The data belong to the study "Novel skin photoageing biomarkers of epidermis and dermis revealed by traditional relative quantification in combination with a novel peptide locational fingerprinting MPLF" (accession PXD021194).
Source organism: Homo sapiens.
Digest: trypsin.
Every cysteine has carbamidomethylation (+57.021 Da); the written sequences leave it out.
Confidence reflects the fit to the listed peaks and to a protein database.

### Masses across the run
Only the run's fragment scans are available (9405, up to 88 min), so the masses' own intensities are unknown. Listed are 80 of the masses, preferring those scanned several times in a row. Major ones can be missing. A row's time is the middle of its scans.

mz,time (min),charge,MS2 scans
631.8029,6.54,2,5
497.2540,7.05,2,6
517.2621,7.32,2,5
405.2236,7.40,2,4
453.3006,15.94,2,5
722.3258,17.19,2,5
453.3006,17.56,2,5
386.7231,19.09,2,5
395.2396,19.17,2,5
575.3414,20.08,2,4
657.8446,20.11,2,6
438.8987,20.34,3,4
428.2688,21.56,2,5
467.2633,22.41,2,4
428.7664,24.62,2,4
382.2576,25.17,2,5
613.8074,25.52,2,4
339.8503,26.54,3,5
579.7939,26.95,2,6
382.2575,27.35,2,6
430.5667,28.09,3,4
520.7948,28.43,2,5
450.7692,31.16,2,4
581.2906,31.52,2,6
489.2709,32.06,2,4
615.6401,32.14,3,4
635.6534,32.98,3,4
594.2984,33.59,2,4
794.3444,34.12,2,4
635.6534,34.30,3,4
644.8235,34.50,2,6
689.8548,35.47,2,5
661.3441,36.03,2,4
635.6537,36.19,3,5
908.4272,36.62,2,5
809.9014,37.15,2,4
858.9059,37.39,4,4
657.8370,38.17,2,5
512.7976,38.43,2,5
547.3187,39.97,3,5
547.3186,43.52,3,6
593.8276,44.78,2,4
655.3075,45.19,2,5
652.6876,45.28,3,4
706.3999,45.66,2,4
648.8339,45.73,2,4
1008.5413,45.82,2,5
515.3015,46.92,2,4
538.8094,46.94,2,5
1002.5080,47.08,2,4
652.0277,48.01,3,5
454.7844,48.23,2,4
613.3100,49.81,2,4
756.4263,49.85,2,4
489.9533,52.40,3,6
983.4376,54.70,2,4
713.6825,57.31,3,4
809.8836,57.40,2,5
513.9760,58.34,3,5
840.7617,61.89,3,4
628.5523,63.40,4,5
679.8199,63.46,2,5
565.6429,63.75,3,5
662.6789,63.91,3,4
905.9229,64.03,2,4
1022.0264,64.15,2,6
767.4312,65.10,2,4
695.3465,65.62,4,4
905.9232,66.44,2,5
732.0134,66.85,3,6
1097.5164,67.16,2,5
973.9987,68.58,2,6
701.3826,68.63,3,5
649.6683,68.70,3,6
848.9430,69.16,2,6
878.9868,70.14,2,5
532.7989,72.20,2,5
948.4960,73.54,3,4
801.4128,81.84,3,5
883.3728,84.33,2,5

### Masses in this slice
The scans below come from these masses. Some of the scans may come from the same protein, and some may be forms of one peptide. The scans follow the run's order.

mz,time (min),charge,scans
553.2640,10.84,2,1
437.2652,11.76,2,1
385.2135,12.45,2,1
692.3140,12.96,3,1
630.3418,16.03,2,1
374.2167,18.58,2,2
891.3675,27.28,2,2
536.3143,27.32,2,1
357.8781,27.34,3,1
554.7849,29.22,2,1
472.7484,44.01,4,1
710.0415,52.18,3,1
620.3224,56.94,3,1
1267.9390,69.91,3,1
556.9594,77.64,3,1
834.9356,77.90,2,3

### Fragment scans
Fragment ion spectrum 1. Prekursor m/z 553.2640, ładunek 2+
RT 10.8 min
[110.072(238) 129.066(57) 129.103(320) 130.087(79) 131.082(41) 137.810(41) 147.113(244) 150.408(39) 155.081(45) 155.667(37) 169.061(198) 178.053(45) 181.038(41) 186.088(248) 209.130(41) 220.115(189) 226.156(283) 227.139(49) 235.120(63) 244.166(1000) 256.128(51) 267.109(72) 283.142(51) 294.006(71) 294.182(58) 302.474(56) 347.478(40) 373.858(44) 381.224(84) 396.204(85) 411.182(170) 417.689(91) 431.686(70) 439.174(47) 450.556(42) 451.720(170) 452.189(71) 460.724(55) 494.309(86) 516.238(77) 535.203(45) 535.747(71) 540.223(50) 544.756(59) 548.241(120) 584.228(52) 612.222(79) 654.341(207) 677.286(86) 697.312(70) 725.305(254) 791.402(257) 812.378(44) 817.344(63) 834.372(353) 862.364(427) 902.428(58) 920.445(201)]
Call: GQEHCLHPK
Est. probability: 0.99
Interpreted peaks: {"147.11": "y1+", "244.17": "y2+", "381.22": "y3+", "494.31": "y4+", "654.34": "y5+", "791.40": "y6+", "396.20": "y6++", "920.45": "y7+", "460.72": "y7++", "186.09": "b2+", "452.19": "b4+", "612.22": "b5+", "725.31": "b6+", "862.36": "b7+", "431.69": "b7++", "129.10": "y1-H2O+", "130.09": "y1-NH3+", "226.16": "y2-H2O+", "227.14": "y2-NH3+", "902.43": "y7-H2O+", "451.72": "y7-H2O++", "516.24": "y8-NH3++", "169.06": "b2-NH3+", "584.23": "a5+", "697.31": "a6+", "834.37": "a7+", "544.76": "prec-NH3++", "235.12": "HP internal", "267.11": "EH internal", "411.18": "HCL internal", "540.22": "EHCL internal", "548.24": "HCLH internal", "110.07": "imm H"}

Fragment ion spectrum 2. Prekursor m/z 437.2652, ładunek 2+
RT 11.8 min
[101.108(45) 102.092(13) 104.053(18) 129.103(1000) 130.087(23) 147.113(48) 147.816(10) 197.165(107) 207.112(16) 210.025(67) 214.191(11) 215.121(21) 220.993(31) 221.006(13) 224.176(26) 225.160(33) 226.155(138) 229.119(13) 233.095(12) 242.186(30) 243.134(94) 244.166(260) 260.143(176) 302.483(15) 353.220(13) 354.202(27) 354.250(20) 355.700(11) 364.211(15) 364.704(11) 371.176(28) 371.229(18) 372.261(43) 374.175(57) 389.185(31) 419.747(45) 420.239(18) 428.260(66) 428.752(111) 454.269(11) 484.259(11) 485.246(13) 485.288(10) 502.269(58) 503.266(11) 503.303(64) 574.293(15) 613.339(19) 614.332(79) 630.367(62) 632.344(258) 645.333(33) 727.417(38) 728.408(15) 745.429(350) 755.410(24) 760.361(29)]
Call: KLEMKPK
Est. probability: 0.99
Interpreted peaks: {"147.11": "y1+", "244.17": "y2+", "372.26": "y3+", "503.30": "y4+", "632.34": "y5+", "745.43": "y6+", "242.19": "b2+", "371.23": "b3+", "502.27": "b4+", "630.37": "b5+", "727.42": "b6+", "364.21": "b6++", "129.10": "y1-H2O+", "130.09": "y1-NH3+", "226.16": "y2-H2O+", "354.25": "y3-H2O+", "485.29": "y4-H2O+", "614.33": "y5-H2O+", "728.41": "y6-NH3+", "364.70": "y6-NH3++", "224.18": "b2-H2O+", "225.16": "b2-NH3+", "353.22": "b3-H2O+", "354.20": "b3-NH3+", "484.26": "b4-H2O+", "485.25": "b4-NH3+", "613.34": "b5-NH3+", "355.70": "b6-NH3++", "101.11": "a1+", "214.19": "a2+", "428.26": "prec-H2O++", "428.75": "prec-NH3++", "243.13": "LE internal", "260.14": "MK internal", "371.18": "EMK-H2O internal", "374.18": "LEM internal", "389.19": "EMK internal", "104.05": "imm M"}

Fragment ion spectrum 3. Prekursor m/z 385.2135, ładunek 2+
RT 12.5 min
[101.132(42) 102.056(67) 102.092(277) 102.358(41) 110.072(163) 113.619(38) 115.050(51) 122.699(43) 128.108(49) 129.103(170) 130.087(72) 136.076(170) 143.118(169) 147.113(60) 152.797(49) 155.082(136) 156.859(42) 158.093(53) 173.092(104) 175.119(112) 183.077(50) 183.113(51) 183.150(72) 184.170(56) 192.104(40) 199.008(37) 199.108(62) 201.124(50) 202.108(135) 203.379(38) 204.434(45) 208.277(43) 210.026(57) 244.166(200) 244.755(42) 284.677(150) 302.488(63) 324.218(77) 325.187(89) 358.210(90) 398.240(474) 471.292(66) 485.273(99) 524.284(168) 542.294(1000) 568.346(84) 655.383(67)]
Call: GGLGSPGPK
Est. probability: 0.99
Interpreted peaks: {"147.11": "y1+", "244.17": "y2+", "398.24": "y4+", "485.27": "y5+", "542.29": "y6+", "655.38": "y7+", "115.05": "b2+", "129.10": "y1-H2O+", "130.09": "y1-NH3+", "524.28": "y6-H2O+", "155.08": "PG internal"}

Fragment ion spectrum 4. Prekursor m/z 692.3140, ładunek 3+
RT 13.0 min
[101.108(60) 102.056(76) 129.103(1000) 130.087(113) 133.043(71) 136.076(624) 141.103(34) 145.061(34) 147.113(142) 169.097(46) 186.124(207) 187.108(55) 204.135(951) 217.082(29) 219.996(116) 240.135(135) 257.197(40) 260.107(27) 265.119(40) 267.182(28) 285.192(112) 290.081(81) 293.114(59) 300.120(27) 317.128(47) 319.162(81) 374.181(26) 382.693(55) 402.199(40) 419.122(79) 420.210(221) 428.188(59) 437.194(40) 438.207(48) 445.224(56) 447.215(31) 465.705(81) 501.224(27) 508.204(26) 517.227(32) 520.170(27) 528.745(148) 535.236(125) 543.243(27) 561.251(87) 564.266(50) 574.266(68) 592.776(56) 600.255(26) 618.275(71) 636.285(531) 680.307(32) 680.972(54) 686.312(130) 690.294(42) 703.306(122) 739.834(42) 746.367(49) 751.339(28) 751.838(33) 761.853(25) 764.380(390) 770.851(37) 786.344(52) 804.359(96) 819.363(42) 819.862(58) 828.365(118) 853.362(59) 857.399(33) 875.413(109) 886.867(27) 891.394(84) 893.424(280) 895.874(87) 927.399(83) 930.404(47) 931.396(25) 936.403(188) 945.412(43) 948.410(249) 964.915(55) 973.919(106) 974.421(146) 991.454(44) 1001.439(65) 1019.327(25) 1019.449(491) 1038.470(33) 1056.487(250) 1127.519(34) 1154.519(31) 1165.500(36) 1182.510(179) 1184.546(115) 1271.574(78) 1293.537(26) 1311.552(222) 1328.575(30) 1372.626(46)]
Call: KGVCEETSGAYEKTDTDGK
Est. probability: 0.99
Interpreted peaks: {"147.11": "y1+", "204.14": "y2+", "319.16": "y3+", "420.21": "y4+", "535.24": "y5+", "636.29": "y6+", "764.38": "y7+", "382.69": "y7++", "893.42": "y8+", "447.22": "y8++", "1056.49": "y9+", "528.75": "y9++", "1127.52": "y10+", "564.27": "y10++", "1184.55": "y11+", "592.78": "y11++", "1271.57": "y12+", "1372.63": "y13+", "751.34": "y14++", "895.87": "y16++", "945.41": "y17++", "973.92": "y18++", "186.12": "b2+", "285.19": "b3+", "445.22": "b4+", "574.27": "b5+", "703.31": "b6+", "804.36": "b7+", "891.39": "b8+", "948.41": "b9+", "1019.45": "b10+", "1182.51": "b11+", "1311.55": "b12+", "770.85": "b14++", "828.37": "b15++", "936.40": "b17++", "964.92": "b18++", "129.10": "y1-H2O+", "130.09": "y1-NH3+", "187.11": "y2-NH3+", "402.20": "y4-H2O+", "517.23": "y5-H2O+", "618.28": "y6-H2O+", "746.37": "y7-H2O+", "374.18": "y7-NH3++", "875.41": "y8-H2O+", "438.21": "y8-H2O++", "1038.47": "y9-H2O+", "886.87": "y16-H2O++", "169.10": "b2-NH3+", "267.18": "b3-H2O+", "786.34": "b7-H2O+", "437.19": "b8-H2O++", "930.40": "b9-H2O+", "465.71": "b9-H2O++", "1001.44": "b10-H2O+", "501.22": "b10-H2O++", "1293.54": "b12-H2O+", "761.85": "b14-H2O++", "819.36": "b15-H2O++", "927.40": "b17-H2O++", "101.11": "a1+", "257.20": "a3+", "991.45": "a10+", "1154.52": "a11+", "686.31": "prec-H2O+++", "145.06": "SG internal", "217.08": "TD internal", "260.11": "VC internal", "265.12": "YE-CO internal", "290.08": "CE internal", "293.11": "YE internal", "317.13": "GVC internal", "419.12": "CEE internal", "520.17": "CEET internal", "102.06": "imm E", "133.04": "imm C(cam)", "136.08": "imm Y", "751.84": "y14++ 13C", "819.86": "b15-H2O++ 13C", "974.42": "y18++ 13C"}

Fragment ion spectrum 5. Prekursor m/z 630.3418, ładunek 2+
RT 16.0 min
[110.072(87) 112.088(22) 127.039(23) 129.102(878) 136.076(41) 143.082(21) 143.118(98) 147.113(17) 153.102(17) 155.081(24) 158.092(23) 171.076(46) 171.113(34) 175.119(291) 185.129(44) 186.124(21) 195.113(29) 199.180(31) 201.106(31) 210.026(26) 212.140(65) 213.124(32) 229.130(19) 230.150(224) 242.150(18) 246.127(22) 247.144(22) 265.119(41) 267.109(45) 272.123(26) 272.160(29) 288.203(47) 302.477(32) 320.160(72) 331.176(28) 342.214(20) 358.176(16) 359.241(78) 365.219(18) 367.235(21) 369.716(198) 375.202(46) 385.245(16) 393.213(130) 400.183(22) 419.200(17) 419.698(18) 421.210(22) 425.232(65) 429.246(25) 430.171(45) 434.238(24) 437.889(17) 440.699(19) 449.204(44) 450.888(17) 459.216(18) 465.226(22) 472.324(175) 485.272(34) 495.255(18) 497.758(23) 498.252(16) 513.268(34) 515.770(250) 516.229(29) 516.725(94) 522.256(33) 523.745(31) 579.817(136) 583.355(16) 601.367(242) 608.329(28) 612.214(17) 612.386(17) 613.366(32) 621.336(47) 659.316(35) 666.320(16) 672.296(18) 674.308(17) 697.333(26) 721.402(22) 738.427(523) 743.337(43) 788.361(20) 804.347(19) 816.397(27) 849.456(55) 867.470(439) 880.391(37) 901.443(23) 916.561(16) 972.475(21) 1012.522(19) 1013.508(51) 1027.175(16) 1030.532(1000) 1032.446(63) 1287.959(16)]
Call: TKYEHELALR
Est. probability: 0.99
Interpreted peaks: {"175.12": "y1+", "288.20": "y2+", "359.24": "y3+", "472.32": "y4+", "601.37": "y5+", "738.43": "y6+", "369.72": "y6++", "867.47": "y7+", "434.24": "y7++", "1030.53": "y8+", "515.77": "y8++", "579.82": "y9++", "230.15": "b2+", "393.21": "b3+", "522.26": "b4+", "659.32": "b5+", "788.36": "b6+", "901.44": "b7+", "972.48": "b8+", "158.09": "y1-NH3+", "342.21": "y3-NH3+", "583.36": "y5-H2O+", "721.40": "y6-NH3+", "849.46": "y7-H2O+", "425.23": "y7-H2O++", "1012.52": "y8-H2O+", "1013.51": "y8-NH3+", "212.14": "b2-H2O+", "213.12": "b2-NH3+", "375.20": "b3-H2O+", "365.22": "a3+", "621.34": "prec-H2O++", "185.13": "LA internal", "267.11": "EH internal", "421.21": "KYE internal", "430.17": "YEH internal", "110.07": "imm H", "112.09": "imm R-NH3", "136.08": "imm Y"}

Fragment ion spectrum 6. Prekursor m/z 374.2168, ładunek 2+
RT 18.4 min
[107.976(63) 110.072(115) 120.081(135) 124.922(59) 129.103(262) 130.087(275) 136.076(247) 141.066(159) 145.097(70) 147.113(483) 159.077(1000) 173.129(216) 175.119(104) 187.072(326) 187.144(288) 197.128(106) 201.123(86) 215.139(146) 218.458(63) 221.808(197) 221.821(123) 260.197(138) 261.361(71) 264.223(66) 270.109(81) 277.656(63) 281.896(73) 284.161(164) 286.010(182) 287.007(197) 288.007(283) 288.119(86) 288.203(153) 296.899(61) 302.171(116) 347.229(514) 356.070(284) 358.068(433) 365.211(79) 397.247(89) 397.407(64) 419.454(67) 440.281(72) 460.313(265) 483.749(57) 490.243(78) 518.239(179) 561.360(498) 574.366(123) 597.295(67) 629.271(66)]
Call: EGTISIK
Est. probability: 0.95
Interpreted peaks: {"147.11": "y1+", "260.20": "y2+", "347.23": "y3+", "460.31": "y4+", "561.36": "y5+", "187.07": "b2+", "288.12": "b3+", "129.10": "y1-H2O+", "130.09": "y1-NH3+", "270.11": "b3-H2O+", "159.08": "a2+", "365.21": "prec-H2O++", "173.13": "IS-CO internal", "187.14": "TI-CO internal", "197.13": "TI-H2O internal", "201.12": "IS internal", "215.14": "TI internal", "284.16": "TIS-H2O internal", "302.17": "TIS internal"}

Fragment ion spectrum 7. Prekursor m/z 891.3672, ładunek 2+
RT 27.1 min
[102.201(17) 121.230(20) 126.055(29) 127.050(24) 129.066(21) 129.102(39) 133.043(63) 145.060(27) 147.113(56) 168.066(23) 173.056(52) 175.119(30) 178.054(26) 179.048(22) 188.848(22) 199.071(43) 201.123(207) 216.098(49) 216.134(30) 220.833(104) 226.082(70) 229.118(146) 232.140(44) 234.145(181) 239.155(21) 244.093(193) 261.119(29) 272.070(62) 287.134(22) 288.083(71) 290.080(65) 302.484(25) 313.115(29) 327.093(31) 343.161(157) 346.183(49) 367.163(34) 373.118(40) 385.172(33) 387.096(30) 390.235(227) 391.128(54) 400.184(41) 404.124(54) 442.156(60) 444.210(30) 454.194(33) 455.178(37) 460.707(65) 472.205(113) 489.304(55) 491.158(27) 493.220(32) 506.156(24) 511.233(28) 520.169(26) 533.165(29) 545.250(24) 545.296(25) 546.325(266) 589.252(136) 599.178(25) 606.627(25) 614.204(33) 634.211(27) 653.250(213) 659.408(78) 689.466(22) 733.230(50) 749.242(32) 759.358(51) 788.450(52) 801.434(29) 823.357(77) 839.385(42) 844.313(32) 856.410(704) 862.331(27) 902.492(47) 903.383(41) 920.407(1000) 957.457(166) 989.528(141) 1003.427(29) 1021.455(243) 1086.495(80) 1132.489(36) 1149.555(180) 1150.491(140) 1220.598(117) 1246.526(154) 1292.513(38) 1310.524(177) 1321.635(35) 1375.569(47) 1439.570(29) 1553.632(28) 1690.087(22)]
Call: DINECETPGICM(ox)NGR
Est. probability: 0.99
Interpreted peaks: {"175.12": "y1+", "232.14": "y2+", "346.18": "y3+", "493.22": "y4+", "653.25": "y5+", "823.36": "y7+", "920.41": "y8+", "460.71": "y8++", "1021.46": "y9+", "511.23": "y9++", "1150.49": "y10+", "1310.52": "y11+", "1439.57": "y12+", "1553.63": "y13+", "229.12": "b2+", "343.16": "b3+", "472.21": "b4+", "862.33": "b7+", "589.25": "y5-CH4SO+", "759.36": "y7-CH4SO+", "856.41": "y8-CH4SO+", "903.38": "y8-NH3+", "957.46": "y9-CH4SO+", "1086.50": "y10-CH4SO+", "1132.49": "y10-H2O+", "1246.53": "y11-CH4SO+", "1292.51": "y11-H2O+", "1375.57": "y12-CH4SO+", "454.19": "b4-H2O+", "455.18": "b4-NH3+", "844.31": "b7-H2O+", "201.12": "a2+", "444.21": "a4+", "373.12": "CET-H2O internal", "385.17": "ETPG internal", "391.13": "CET internal", "404.12": "NEC internal", "520.17": "ECET internal", "533.17": "NECE internal", "133.04": "imm C(cam)"}

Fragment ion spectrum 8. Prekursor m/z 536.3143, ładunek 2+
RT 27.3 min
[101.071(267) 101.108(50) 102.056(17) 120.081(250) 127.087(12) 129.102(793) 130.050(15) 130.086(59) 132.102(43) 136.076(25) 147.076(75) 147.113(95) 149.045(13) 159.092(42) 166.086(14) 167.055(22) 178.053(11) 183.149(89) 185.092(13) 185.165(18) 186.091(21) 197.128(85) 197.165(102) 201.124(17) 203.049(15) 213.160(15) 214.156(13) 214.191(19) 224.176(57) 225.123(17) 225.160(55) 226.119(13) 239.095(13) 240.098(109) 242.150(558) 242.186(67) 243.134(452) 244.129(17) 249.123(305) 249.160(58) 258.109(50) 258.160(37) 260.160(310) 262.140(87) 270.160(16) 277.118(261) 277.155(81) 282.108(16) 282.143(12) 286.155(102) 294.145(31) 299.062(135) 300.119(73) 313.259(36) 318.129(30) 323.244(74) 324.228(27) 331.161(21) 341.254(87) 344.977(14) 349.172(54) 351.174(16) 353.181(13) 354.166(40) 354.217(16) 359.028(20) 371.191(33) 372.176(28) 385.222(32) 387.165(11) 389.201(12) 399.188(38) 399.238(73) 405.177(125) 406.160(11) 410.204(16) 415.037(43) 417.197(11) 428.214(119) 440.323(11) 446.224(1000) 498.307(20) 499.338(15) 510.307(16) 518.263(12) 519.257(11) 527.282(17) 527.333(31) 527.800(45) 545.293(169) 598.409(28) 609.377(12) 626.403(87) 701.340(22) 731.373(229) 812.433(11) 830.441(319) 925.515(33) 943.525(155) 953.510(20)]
Call: KLVWVPSDK
Est. probability: 0.99
Interpreted peaks: {"147.11": "y1+", "262.14": "y2+", "349.17": "y3+", "446.22": "y4+", "545.29": "y5+", "731.37": "y6+", "830.44": "y7+", "943.53": "y8+", "242.19": "b2+", "341.25": "b3+", "527.33": "b4+", "626.40": "b5+", "925.52": "b8+", "129.10": "y1-H2O+", "130.09": "y1-NH3+", "244.13": "y2-H2O+", "331.16": "y3-H2O+", "428.21": "y4-H2O+", "527.28": "y5-H2O+", "812.43": "y7-H2O+", "224.18": "b2-H2O+", "225.16": "b2-NH3+", "323.24": "b3-H2O+", "324.23": "b3-NH3+", "510.31": "b4-NH3+", "609.38": "b5-NH3+", "101.11": "a1+", "214.19": "a2+", "313.26": "a3+", "499.34": "a4+", "598.41": "a5+", "527.80": "prec-NH3++", "282.11": "PSD-H2O internal", "300.12": "PSD internal", "385.22": "VWV internal", "399.19": "VPSD internal", "399.24": "LVW internal", "498.31": "LVWV internal", "159.09": "imm W"}

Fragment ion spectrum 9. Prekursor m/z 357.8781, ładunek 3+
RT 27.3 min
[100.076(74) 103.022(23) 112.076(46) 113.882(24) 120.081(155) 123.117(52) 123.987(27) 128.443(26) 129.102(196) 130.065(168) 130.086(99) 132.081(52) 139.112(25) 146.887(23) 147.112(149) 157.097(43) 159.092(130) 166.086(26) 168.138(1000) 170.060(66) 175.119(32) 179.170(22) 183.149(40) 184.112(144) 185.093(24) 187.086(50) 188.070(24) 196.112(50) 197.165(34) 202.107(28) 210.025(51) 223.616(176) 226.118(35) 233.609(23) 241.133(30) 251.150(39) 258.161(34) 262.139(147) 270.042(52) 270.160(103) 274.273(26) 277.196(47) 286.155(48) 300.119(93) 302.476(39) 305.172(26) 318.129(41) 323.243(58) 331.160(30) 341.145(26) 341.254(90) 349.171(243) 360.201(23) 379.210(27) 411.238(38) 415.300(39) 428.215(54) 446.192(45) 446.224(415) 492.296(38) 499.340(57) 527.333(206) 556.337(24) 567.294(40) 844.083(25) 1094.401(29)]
The same neutral mass as scan 8, at another charge and at about the same time. Recurring here: scan 8's b3+, b4+, y1+, y2+, y3+ and y4+.
Call: KLVWVPSDK
Est. probability: 0.99
Interpreted peaks: {"147.11": "y1+", "262.14": "y2+", "349.17": "y3+", "446.22": "y4+", "223.62": "y4++", "341.25": "b3+", "527.33": "b4+", "129.10": "y1-H2O+", "130.09": "y1-NH3+", "331.16": "y3-H2O+", "166.09": "y3-H2O++", "428.22": "y4-H2O+", "323.24": "b3-H2O+", "499.34": "a4+", "300.12": "PSD internal", "159.09": "imm W"}

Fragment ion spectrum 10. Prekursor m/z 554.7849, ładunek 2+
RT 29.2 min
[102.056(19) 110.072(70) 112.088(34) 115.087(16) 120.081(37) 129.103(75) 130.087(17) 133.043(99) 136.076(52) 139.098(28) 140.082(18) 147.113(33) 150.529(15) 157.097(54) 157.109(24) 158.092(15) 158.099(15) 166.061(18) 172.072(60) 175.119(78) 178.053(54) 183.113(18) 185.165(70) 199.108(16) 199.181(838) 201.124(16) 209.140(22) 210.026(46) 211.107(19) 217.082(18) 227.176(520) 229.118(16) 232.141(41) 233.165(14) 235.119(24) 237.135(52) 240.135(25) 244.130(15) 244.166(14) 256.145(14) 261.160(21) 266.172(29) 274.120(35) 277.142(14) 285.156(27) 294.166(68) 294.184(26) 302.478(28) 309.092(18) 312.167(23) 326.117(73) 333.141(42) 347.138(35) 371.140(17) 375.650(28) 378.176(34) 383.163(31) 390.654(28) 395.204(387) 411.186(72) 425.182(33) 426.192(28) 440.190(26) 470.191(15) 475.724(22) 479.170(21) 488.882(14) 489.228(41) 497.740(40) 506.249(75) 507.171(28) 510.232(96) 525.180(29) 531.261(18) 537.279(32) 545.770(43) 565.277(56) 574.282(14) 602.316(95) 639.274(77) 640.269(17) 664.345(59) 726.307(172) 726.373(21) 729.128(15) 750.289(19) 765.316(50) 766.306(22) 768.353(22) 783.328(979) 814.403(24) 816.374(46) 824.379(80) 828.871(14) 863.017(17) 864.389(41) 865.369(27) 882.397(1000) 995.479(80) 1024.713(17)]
Call: LLVGSEDYGR
Est. probability: 0.99
Interpreted peaks: {"175.12": "y1+", "232.14": "y2+", "395.20": "y3+", "510.23": "y4+", "639.27": "y5+", "726.31": "y6+", "783.33": "y7+", "882.40": "y8+", "995.48": "y9+", "227.18": "b2+", "157.11": "y1-H2O+", "158.09": "y1-NH3+", "378.18": "y3-NH3+", "765.32": "y7-H2O+", "766.31": "y7-NH3+", "383.16": "y7-H2O++", "864.39": "y8-H2O+", "865.37": "y8-NH3+", "199.18": "a2+", "129.10": "VG-CO internal", "157.10": "VG internal", "217.08": "SE internal", "244.13": "VGS internal", "102.06": "imm E", "112.09": "imm R-NH3", "136.08": "imm Y", "158.10": "VG internal 13C"}

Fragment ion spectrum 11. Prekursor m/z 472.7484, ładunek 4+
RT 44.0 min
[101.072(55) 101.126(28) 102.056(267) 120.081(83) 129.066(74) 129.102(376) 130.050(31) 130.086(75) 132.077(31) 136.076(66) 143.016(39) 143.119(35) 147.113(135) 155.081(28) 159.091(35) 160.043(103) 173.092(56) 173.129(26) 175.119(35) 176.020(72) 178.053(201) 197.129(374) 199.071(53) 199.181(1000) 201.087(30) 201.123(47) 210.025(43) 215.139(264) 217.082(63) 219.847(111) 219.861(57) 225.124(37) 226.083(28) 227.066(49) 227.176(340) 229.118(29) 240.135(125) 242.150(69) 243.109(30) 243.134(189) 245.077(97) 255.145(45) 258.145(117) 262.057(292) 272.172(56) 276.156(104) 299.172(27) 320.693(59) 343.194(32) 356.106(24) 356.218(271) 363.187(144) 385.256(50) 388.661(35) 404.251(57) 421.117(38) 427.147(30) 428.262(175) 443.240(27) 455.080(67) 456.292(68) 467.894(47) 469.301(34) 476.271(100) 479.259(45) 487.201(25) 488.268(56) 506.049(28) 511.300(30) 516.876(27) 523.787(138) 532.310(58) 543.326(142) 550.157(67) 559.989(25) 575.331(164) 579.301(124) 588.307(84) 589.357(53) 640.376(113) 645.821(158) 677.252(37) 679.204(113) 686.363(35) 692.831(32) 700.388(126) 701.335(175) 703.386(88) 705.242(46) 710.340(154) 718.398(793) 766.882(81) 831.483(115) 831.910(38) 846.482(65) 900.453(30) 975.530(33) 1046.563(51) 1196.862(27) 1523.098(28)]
Call: IIEIEDEAEKWQKEK
Est. probability: 0.99
Interpreted peaks: {"147.11": "y1+", "276.16": "y2+", "404.25": "y3+", "532.31": "y4+", "240.14": "y5+++", "846.48": "y6+", "975.53": "y7+", "488.27": "y7++", "1046.56": "y8+", "523.79": "y8++", "588.31": "y9++", "645.82": "y10++", "710.34": "y11++", "766.88": "y12++", "227.18": "b2+", "356.22": "b3+", "469.30": "b4+", "129.10": "y1-H2O+", "130.09": "y1-NH3+", "258.15": "y2-H2O+", "479.26": "y7-H2O++", "579.30": "y9-H2O++", "701.34": "y11-H2O++", "199.18": "a2+", "173.09": "EA-CO internal", "201.09": "EA internal", "215.14": "IE-CO internal", "217.08": "ED-CO internal", "225.12": "IE-H2O internal", "227.07": "ED-H2O internal", "243.13": "IE internal", "245.08": "ED internal", "443.24": "KWQ internal", "487.20": "EIED internal", "101.07": "imm Q", "102.06": "imm E", "159.09": "imm W"}

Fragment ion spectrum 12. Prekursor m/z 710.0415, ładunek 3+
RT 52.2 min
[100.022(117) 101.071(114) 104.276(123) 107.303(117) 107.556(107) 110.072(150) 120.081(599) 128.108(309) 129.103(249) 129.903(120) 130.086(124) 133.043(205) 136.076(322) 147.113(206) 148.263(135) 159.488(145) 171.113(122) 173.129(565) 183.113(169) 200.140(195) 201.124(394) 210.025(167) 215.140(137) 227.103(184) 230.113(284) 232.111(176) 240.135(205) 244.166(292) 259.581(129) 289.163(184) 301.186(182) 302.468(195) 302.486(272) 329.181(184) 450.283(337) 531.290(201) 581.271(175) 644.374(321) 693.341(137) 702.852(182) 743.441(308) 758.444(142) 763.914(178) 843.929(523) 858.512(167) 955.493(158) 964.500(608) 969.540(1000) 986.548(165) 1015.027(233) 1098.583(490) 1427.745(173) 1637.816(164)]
Call: VTGAICVNSKEPEVLLENR
Est. probability: 0.99
Interpreted peaks: {"289.16": "y2+", "531.29": "y4+", "644.37": "y5+", "743.44": "y6+", "969.54": "y8+", "1098.58": "y9+", "1427.75": "y12+", "763.91": "y13++", "843.93": "y14++", "964.50": "y17++", "1015.03": "y18++", "201.12": "b2+", "329.18": "b4+", "693.34": "b13++", "955.49": "y17-H2O++", "183.11": "b2-H2O+", "240.14": "b3-H2O+", "173.13": "a2+", "301.19": "a4+", "227.10": "EP internal", "230.11": "TGA internal", "133.04": "imm C(cam)"}

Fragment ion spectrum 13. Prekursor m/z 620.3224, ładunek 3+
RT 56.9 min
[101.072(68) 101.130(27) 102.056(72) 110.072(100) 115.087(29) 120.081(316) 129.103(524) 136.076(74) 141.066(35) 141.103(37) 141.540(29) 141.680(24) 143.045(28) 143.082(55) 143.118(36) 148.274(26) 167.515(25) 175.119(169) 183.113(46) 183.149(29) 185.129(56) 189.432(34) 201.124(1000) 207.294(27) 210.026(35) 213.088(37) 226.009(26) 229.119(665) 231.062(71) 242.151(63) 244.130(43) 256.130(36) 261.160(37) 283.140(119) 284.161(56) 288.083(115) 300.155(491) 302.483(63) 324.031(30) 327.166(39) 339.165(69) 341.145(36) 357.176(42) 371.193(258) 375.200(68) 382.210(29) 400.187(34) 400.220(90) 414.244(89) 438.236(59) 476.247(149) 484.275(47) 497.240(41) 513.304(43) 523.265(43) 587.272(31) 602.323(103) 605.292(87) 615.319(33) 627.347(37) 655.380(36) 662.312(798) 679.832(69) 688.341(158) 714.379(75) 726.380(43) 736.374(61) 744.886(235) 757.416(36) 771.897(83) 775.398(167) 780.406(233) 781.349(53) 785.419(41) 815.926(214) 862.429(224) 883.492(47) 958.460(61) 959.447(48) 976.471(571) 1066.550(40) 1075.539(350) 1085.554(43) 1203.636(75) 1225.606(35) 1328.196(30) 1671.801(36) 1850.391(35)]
Call: DLAALGDKVNSLGETAER
Est. probability: 0.99
Interpreted peaks: {"175.12": "y1+", "375.20": "y3+", "476.25": "y4+", "605.29": "y5+", "662.31": "y6+", "775.40": "y7+", "862.43": "y8+", "976.47": "y9+", "1075.54": "y10+", "1203.64": "y11+", "602.32": "y11++", "688.34": "y13++", "744.89": "y14++", "780.41": "y15++", "815.93": "y16++", "229.12": "b2+", "300.16": "b3+", "371.19": "b4+", "484.28": "b5+", "883.49": "b9+", "958.46": "y9-H2O+", "959.45": "y9-NH3+", "679.83": "y13-NH3++", "736.37": "y14-NH3++", "771.90": "y15-NH3++", "1066.55": "b11-H2O+", "201.12": "a2+", "115.09": "AA-CO internal", "143.08": "AA internal", "185.13": "LA internal", "242.15": "ALG internal", "244.13": "DK internal", "357.18": "ALGD internal", "400.22": "GDKV internal", "102.06": "imm E"}

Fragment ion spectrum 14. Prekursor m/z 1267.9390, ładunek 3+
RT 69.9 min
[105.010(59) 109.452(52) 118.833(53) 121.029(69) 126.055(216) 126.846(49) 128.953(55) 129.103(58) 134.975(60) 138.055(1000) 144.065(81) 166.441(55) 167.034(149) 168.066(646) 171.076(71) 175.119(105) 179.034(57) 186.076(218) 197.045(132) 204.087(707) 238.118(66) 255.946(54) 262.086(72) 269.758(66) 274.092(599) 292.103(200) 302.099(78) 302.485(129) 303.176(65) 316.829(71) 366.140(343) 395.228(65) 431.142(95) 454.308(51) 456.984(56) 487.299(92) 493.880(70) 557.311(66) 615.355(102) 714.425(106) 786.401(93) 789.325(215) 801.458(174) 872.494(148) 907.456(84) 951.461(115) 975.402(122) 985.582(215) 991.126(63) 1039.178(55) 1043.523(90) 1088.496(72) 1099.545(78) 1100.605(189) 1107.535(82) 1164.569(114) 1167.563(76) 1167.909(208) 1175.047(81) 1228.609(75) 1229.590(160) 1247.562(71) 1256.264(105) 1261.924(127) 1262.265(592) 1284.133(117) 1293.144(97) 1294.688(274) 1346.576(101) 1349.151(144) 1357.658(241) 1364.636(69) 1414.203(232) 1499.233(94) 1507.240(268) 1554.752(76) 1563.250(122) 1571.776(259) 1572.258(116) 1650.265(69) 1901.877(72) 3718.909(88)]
Call: DADETKEWIEEKNQALNTDNYGHDLASVQALQR
Est. probability: 0.99
Interpreted peaks: {"175.12": "y1+", "303.18": "y2+", "487.30": "y4+", "615.36": "y5+", "714.43": "y6+", "801.46": "y7+", "872.49": "y8+", "985.58": "y9+", "1100.61": "y10+", "1294.69": "y12+", "1571.78": "y14+", "786.40": "y14++", "951.46": "y17++", "1043.52": "y19++", "1107.54": "y20++", "1164.57": "y21++", "1228.61": "y22++", "1293.14": "y23++", "1357.66": "y24++", "1414.20": "y25++", "1507.24": "y26++", "1229.59": "y32+++", "302.10": "b3+", "431.14": "b4+", "789.33": "b7+", "975.40": "b8+", "1088.50": "b9+", "1346.58": "b11+", "1554.75": "y14-NH3+", "1284.13": "y23-H2O++", "1349.15": "y24-NH3++", "1563.25": "y27-NH3++", "1261.92": "prec-H2O+++", "1262.27": "prec-NH3+++", "557.31": "KEWI internal"}

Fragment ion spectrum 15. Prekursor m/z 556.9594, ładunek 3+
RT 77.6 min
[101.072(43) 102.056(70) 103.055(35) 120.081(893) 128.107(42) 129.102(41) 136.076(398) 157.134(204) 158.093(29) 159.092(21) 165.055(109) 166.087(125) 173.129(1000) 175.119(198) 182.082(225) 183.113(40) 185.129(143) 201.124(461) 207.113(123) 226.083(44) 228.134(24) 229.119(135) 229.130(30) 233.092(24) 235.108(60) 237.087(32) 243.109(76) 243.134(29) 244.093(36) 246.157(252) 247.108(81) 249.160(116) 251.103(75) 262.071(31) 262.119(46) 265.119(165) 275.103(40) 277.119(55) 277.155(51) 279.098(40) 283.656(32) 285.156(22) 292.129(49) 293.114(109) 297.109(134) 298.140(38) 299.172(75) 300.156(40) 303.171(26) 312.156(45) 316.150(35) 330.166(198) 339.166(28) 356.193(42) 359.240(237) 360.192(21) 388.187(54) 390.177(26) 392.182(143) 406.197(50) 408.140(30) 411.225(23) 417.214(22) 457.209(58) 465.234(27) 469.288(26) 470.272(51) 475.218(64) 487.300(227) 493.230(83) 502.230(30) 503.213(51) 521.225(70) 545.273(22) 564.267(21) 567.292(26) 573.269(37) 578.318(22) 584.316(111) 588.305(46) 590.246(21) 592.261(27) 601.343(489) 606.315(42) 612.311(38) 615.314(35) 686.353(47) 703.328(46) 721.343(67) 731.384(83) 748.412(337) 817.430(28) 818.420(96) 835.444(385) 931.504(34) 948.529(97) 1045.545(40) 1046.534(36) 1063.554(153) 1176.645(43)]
Call: SLEYLDLSFNQIAR
Est. probability: 0.99
Interpreted peaks: {"175.12": "y1+", "246.16": "y2+", "359.24": "y3+", "487.30": "y4+", "601.34": "y5+", "748.41": "y6+", "835.44": "y7+", "948.53": "y8+", "1063.55": "y9+", "1176.65": "y10+", "201.12": "b2+", "330.17": "b3+", "493.23": "b4+", "606.32": "b5+", "721.34": "b6+", "158.09": "y1-NH3+", "229.13": "y2-NH3+", "469.29": "y4-H2O+", "470.27": "y4-NH3+", "584.32": "y5-NH3+", "731.38": "y6-NH3+", "817.43": "y7-H2O+", "818.42": "y7-NH3+", "931.50": "y8-NH3+", "1045.55": "y9-H2O+", "1046.53": "y9-NH3+", "183.11": "b2-H2O+", "312.16": "b3-H2O+", "475.22": "b4-H2O+", "588.31": "b5-H2O+", "703.33": "b6-H2O+", "173.13": "a2+", "465.23": "a4+", "578.32": "a5+", "157.13": "IA-CO internal", "185.13": "IA internal", "207.11": "SF-CO internal", "229.12": "LD internal", "235.11": "SF internal", "243.11": "NQ internal", "243.13": "LE internal", "249.16": "YL-CO internal", "262.12": "FN internal", "265.12": "EY-CO internal", "275.10": "EY-H2O internal", "277.16": "YL internal", "293.11": "EY internal", "298.14": "DLS-H2O internal", "316.15": "DLS internal", "356.19": "NQI internal", "388.19": "LEY-H2O internal", "390.18": "FNQ internal", "392.18": "YLD internal", "406.20": "LEY internal", "521.23": "EYLD internal", "101.07": "imm Q", "102.06": "imm E", "120.08": "imm F", "136.08": "imm Y"}

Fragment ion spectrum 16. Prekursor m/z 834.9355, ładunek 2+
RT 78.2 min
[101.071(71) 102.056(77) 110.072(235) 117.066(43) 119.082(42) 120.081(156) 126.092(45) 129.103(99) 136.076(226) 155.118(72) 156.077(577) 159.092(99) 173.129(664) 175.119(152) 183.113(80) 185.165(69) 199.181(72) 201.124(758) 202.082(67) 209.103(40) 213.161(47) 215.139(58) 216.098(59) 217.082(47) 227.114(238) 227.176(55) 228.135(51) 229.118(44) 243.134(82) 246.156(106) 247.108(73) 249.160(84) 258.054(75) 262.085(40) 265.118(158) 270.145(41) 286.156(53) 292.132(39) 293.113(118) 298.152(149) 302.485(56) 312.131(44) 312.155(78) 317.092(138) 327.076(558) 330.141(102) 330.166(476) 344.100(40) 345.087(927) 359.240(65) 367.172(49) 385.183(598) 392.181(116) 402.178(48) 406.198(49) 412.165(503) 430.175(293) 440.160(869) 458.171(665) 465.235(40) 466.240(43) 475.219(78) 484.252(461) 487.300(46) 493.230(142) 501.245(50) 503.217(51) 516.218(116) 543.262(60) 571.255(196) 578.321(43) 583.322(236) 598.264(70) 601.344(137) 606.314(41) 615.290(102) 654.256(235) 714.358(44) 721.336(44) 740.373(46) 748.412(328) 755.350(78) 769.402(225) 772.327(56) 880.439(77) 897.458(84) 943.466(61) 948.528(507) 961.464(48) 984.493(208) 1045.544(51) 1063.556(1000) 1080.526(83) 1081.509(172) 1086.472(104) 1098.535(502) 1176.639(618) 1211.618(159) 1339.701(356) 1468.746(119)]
Same neutral mass as scan 15, at another charge. Recurring here: that scan's y2+, y3+, y4+, y5+, y6+, y8+, y9+ and y10+.
Call: SLEYLDLSFNQIAR
Est. probability: 0.99
Interpreted peaks: {"175.12": "y1+", "246.16": "y2+", "359.24": "y3+", "487.30": "y4+", "601.34": "y5+", "748.41": "y6+", "948.53": "y8+", "1063.56": "y9+", "1176.64": "y10+", "1339.70": "y11+", "1468.75": "y12+", "201.12": "b2+", "330.17": "b3+", "493.23": "b4+", "606.31": "b5+", "721.34": "b6+", "1045.54": "y9-H2O+", "183.11": "b2-H2O+", "312.16": "b3-H2O+", "475.22": "b4-H2O+", "173.13": "a2+", "465.24": "a4+", "578.32": "a5+", "392.18": "YLD internal", "406.20": "LEY internal", "101.07": "imm Q", "102.06": "imm E", "120.08": "imm F", "136.08": "imm Y"}

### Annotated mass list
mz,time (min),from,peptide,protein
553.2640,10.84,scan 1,GQEHCLHPK,CXCL14
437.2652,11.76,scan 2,KLEMKPK,CXCL14
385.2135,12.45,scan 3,GGLGSPGPK,COL3A1
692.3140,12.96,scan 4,KGVCEETSGAYEKTDTDGK,AMBP
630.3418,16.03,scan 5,TKYEHELALR,KRT16 (or a close relative)
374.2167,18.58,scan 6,EGTISIK,TTN
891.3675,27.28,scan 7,DINECETPGICM(ox)NGR,FBN1
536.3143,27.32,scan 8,KLVWVPSDK,MYH9
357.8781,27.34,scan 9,KLVWVPSDK,MYH9
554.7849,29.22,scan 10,LLVGSEDYGR,SPTAN1
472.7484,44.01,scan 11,IIEIEDEAEKWQKEK,TRIM29
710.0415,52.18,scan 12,VTGAICVNSKEPEVLLENR,ANGPTL2
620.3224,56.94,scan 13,DLAALGDKVNSLGETAER,SPTAN1
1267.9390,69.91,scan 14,DADETKEWIEEKNQALNTDNYGHDLASVQALQR,SPTAN1
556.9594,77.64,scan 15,SLEYLDLSFNQIAR,LUM
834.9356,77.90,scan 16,SLEYLDLSFNQIAR,LUM

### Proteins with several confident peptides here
- Scans 1 and 2: 2 peptides of C-X-C motif chemokine 14 (CXCL14, O95715). These scans cover residues 53-59 and 80-88 of its 111 residues.
- Scans 10, 13 and 14: 3 peptides of Spectrin alpha chain, non-erythrocytic 1 (SPTAN1, Q13813). These scans cover residues 1241-1273, 1281-1298 and 1785-1794 of its 2472 residues.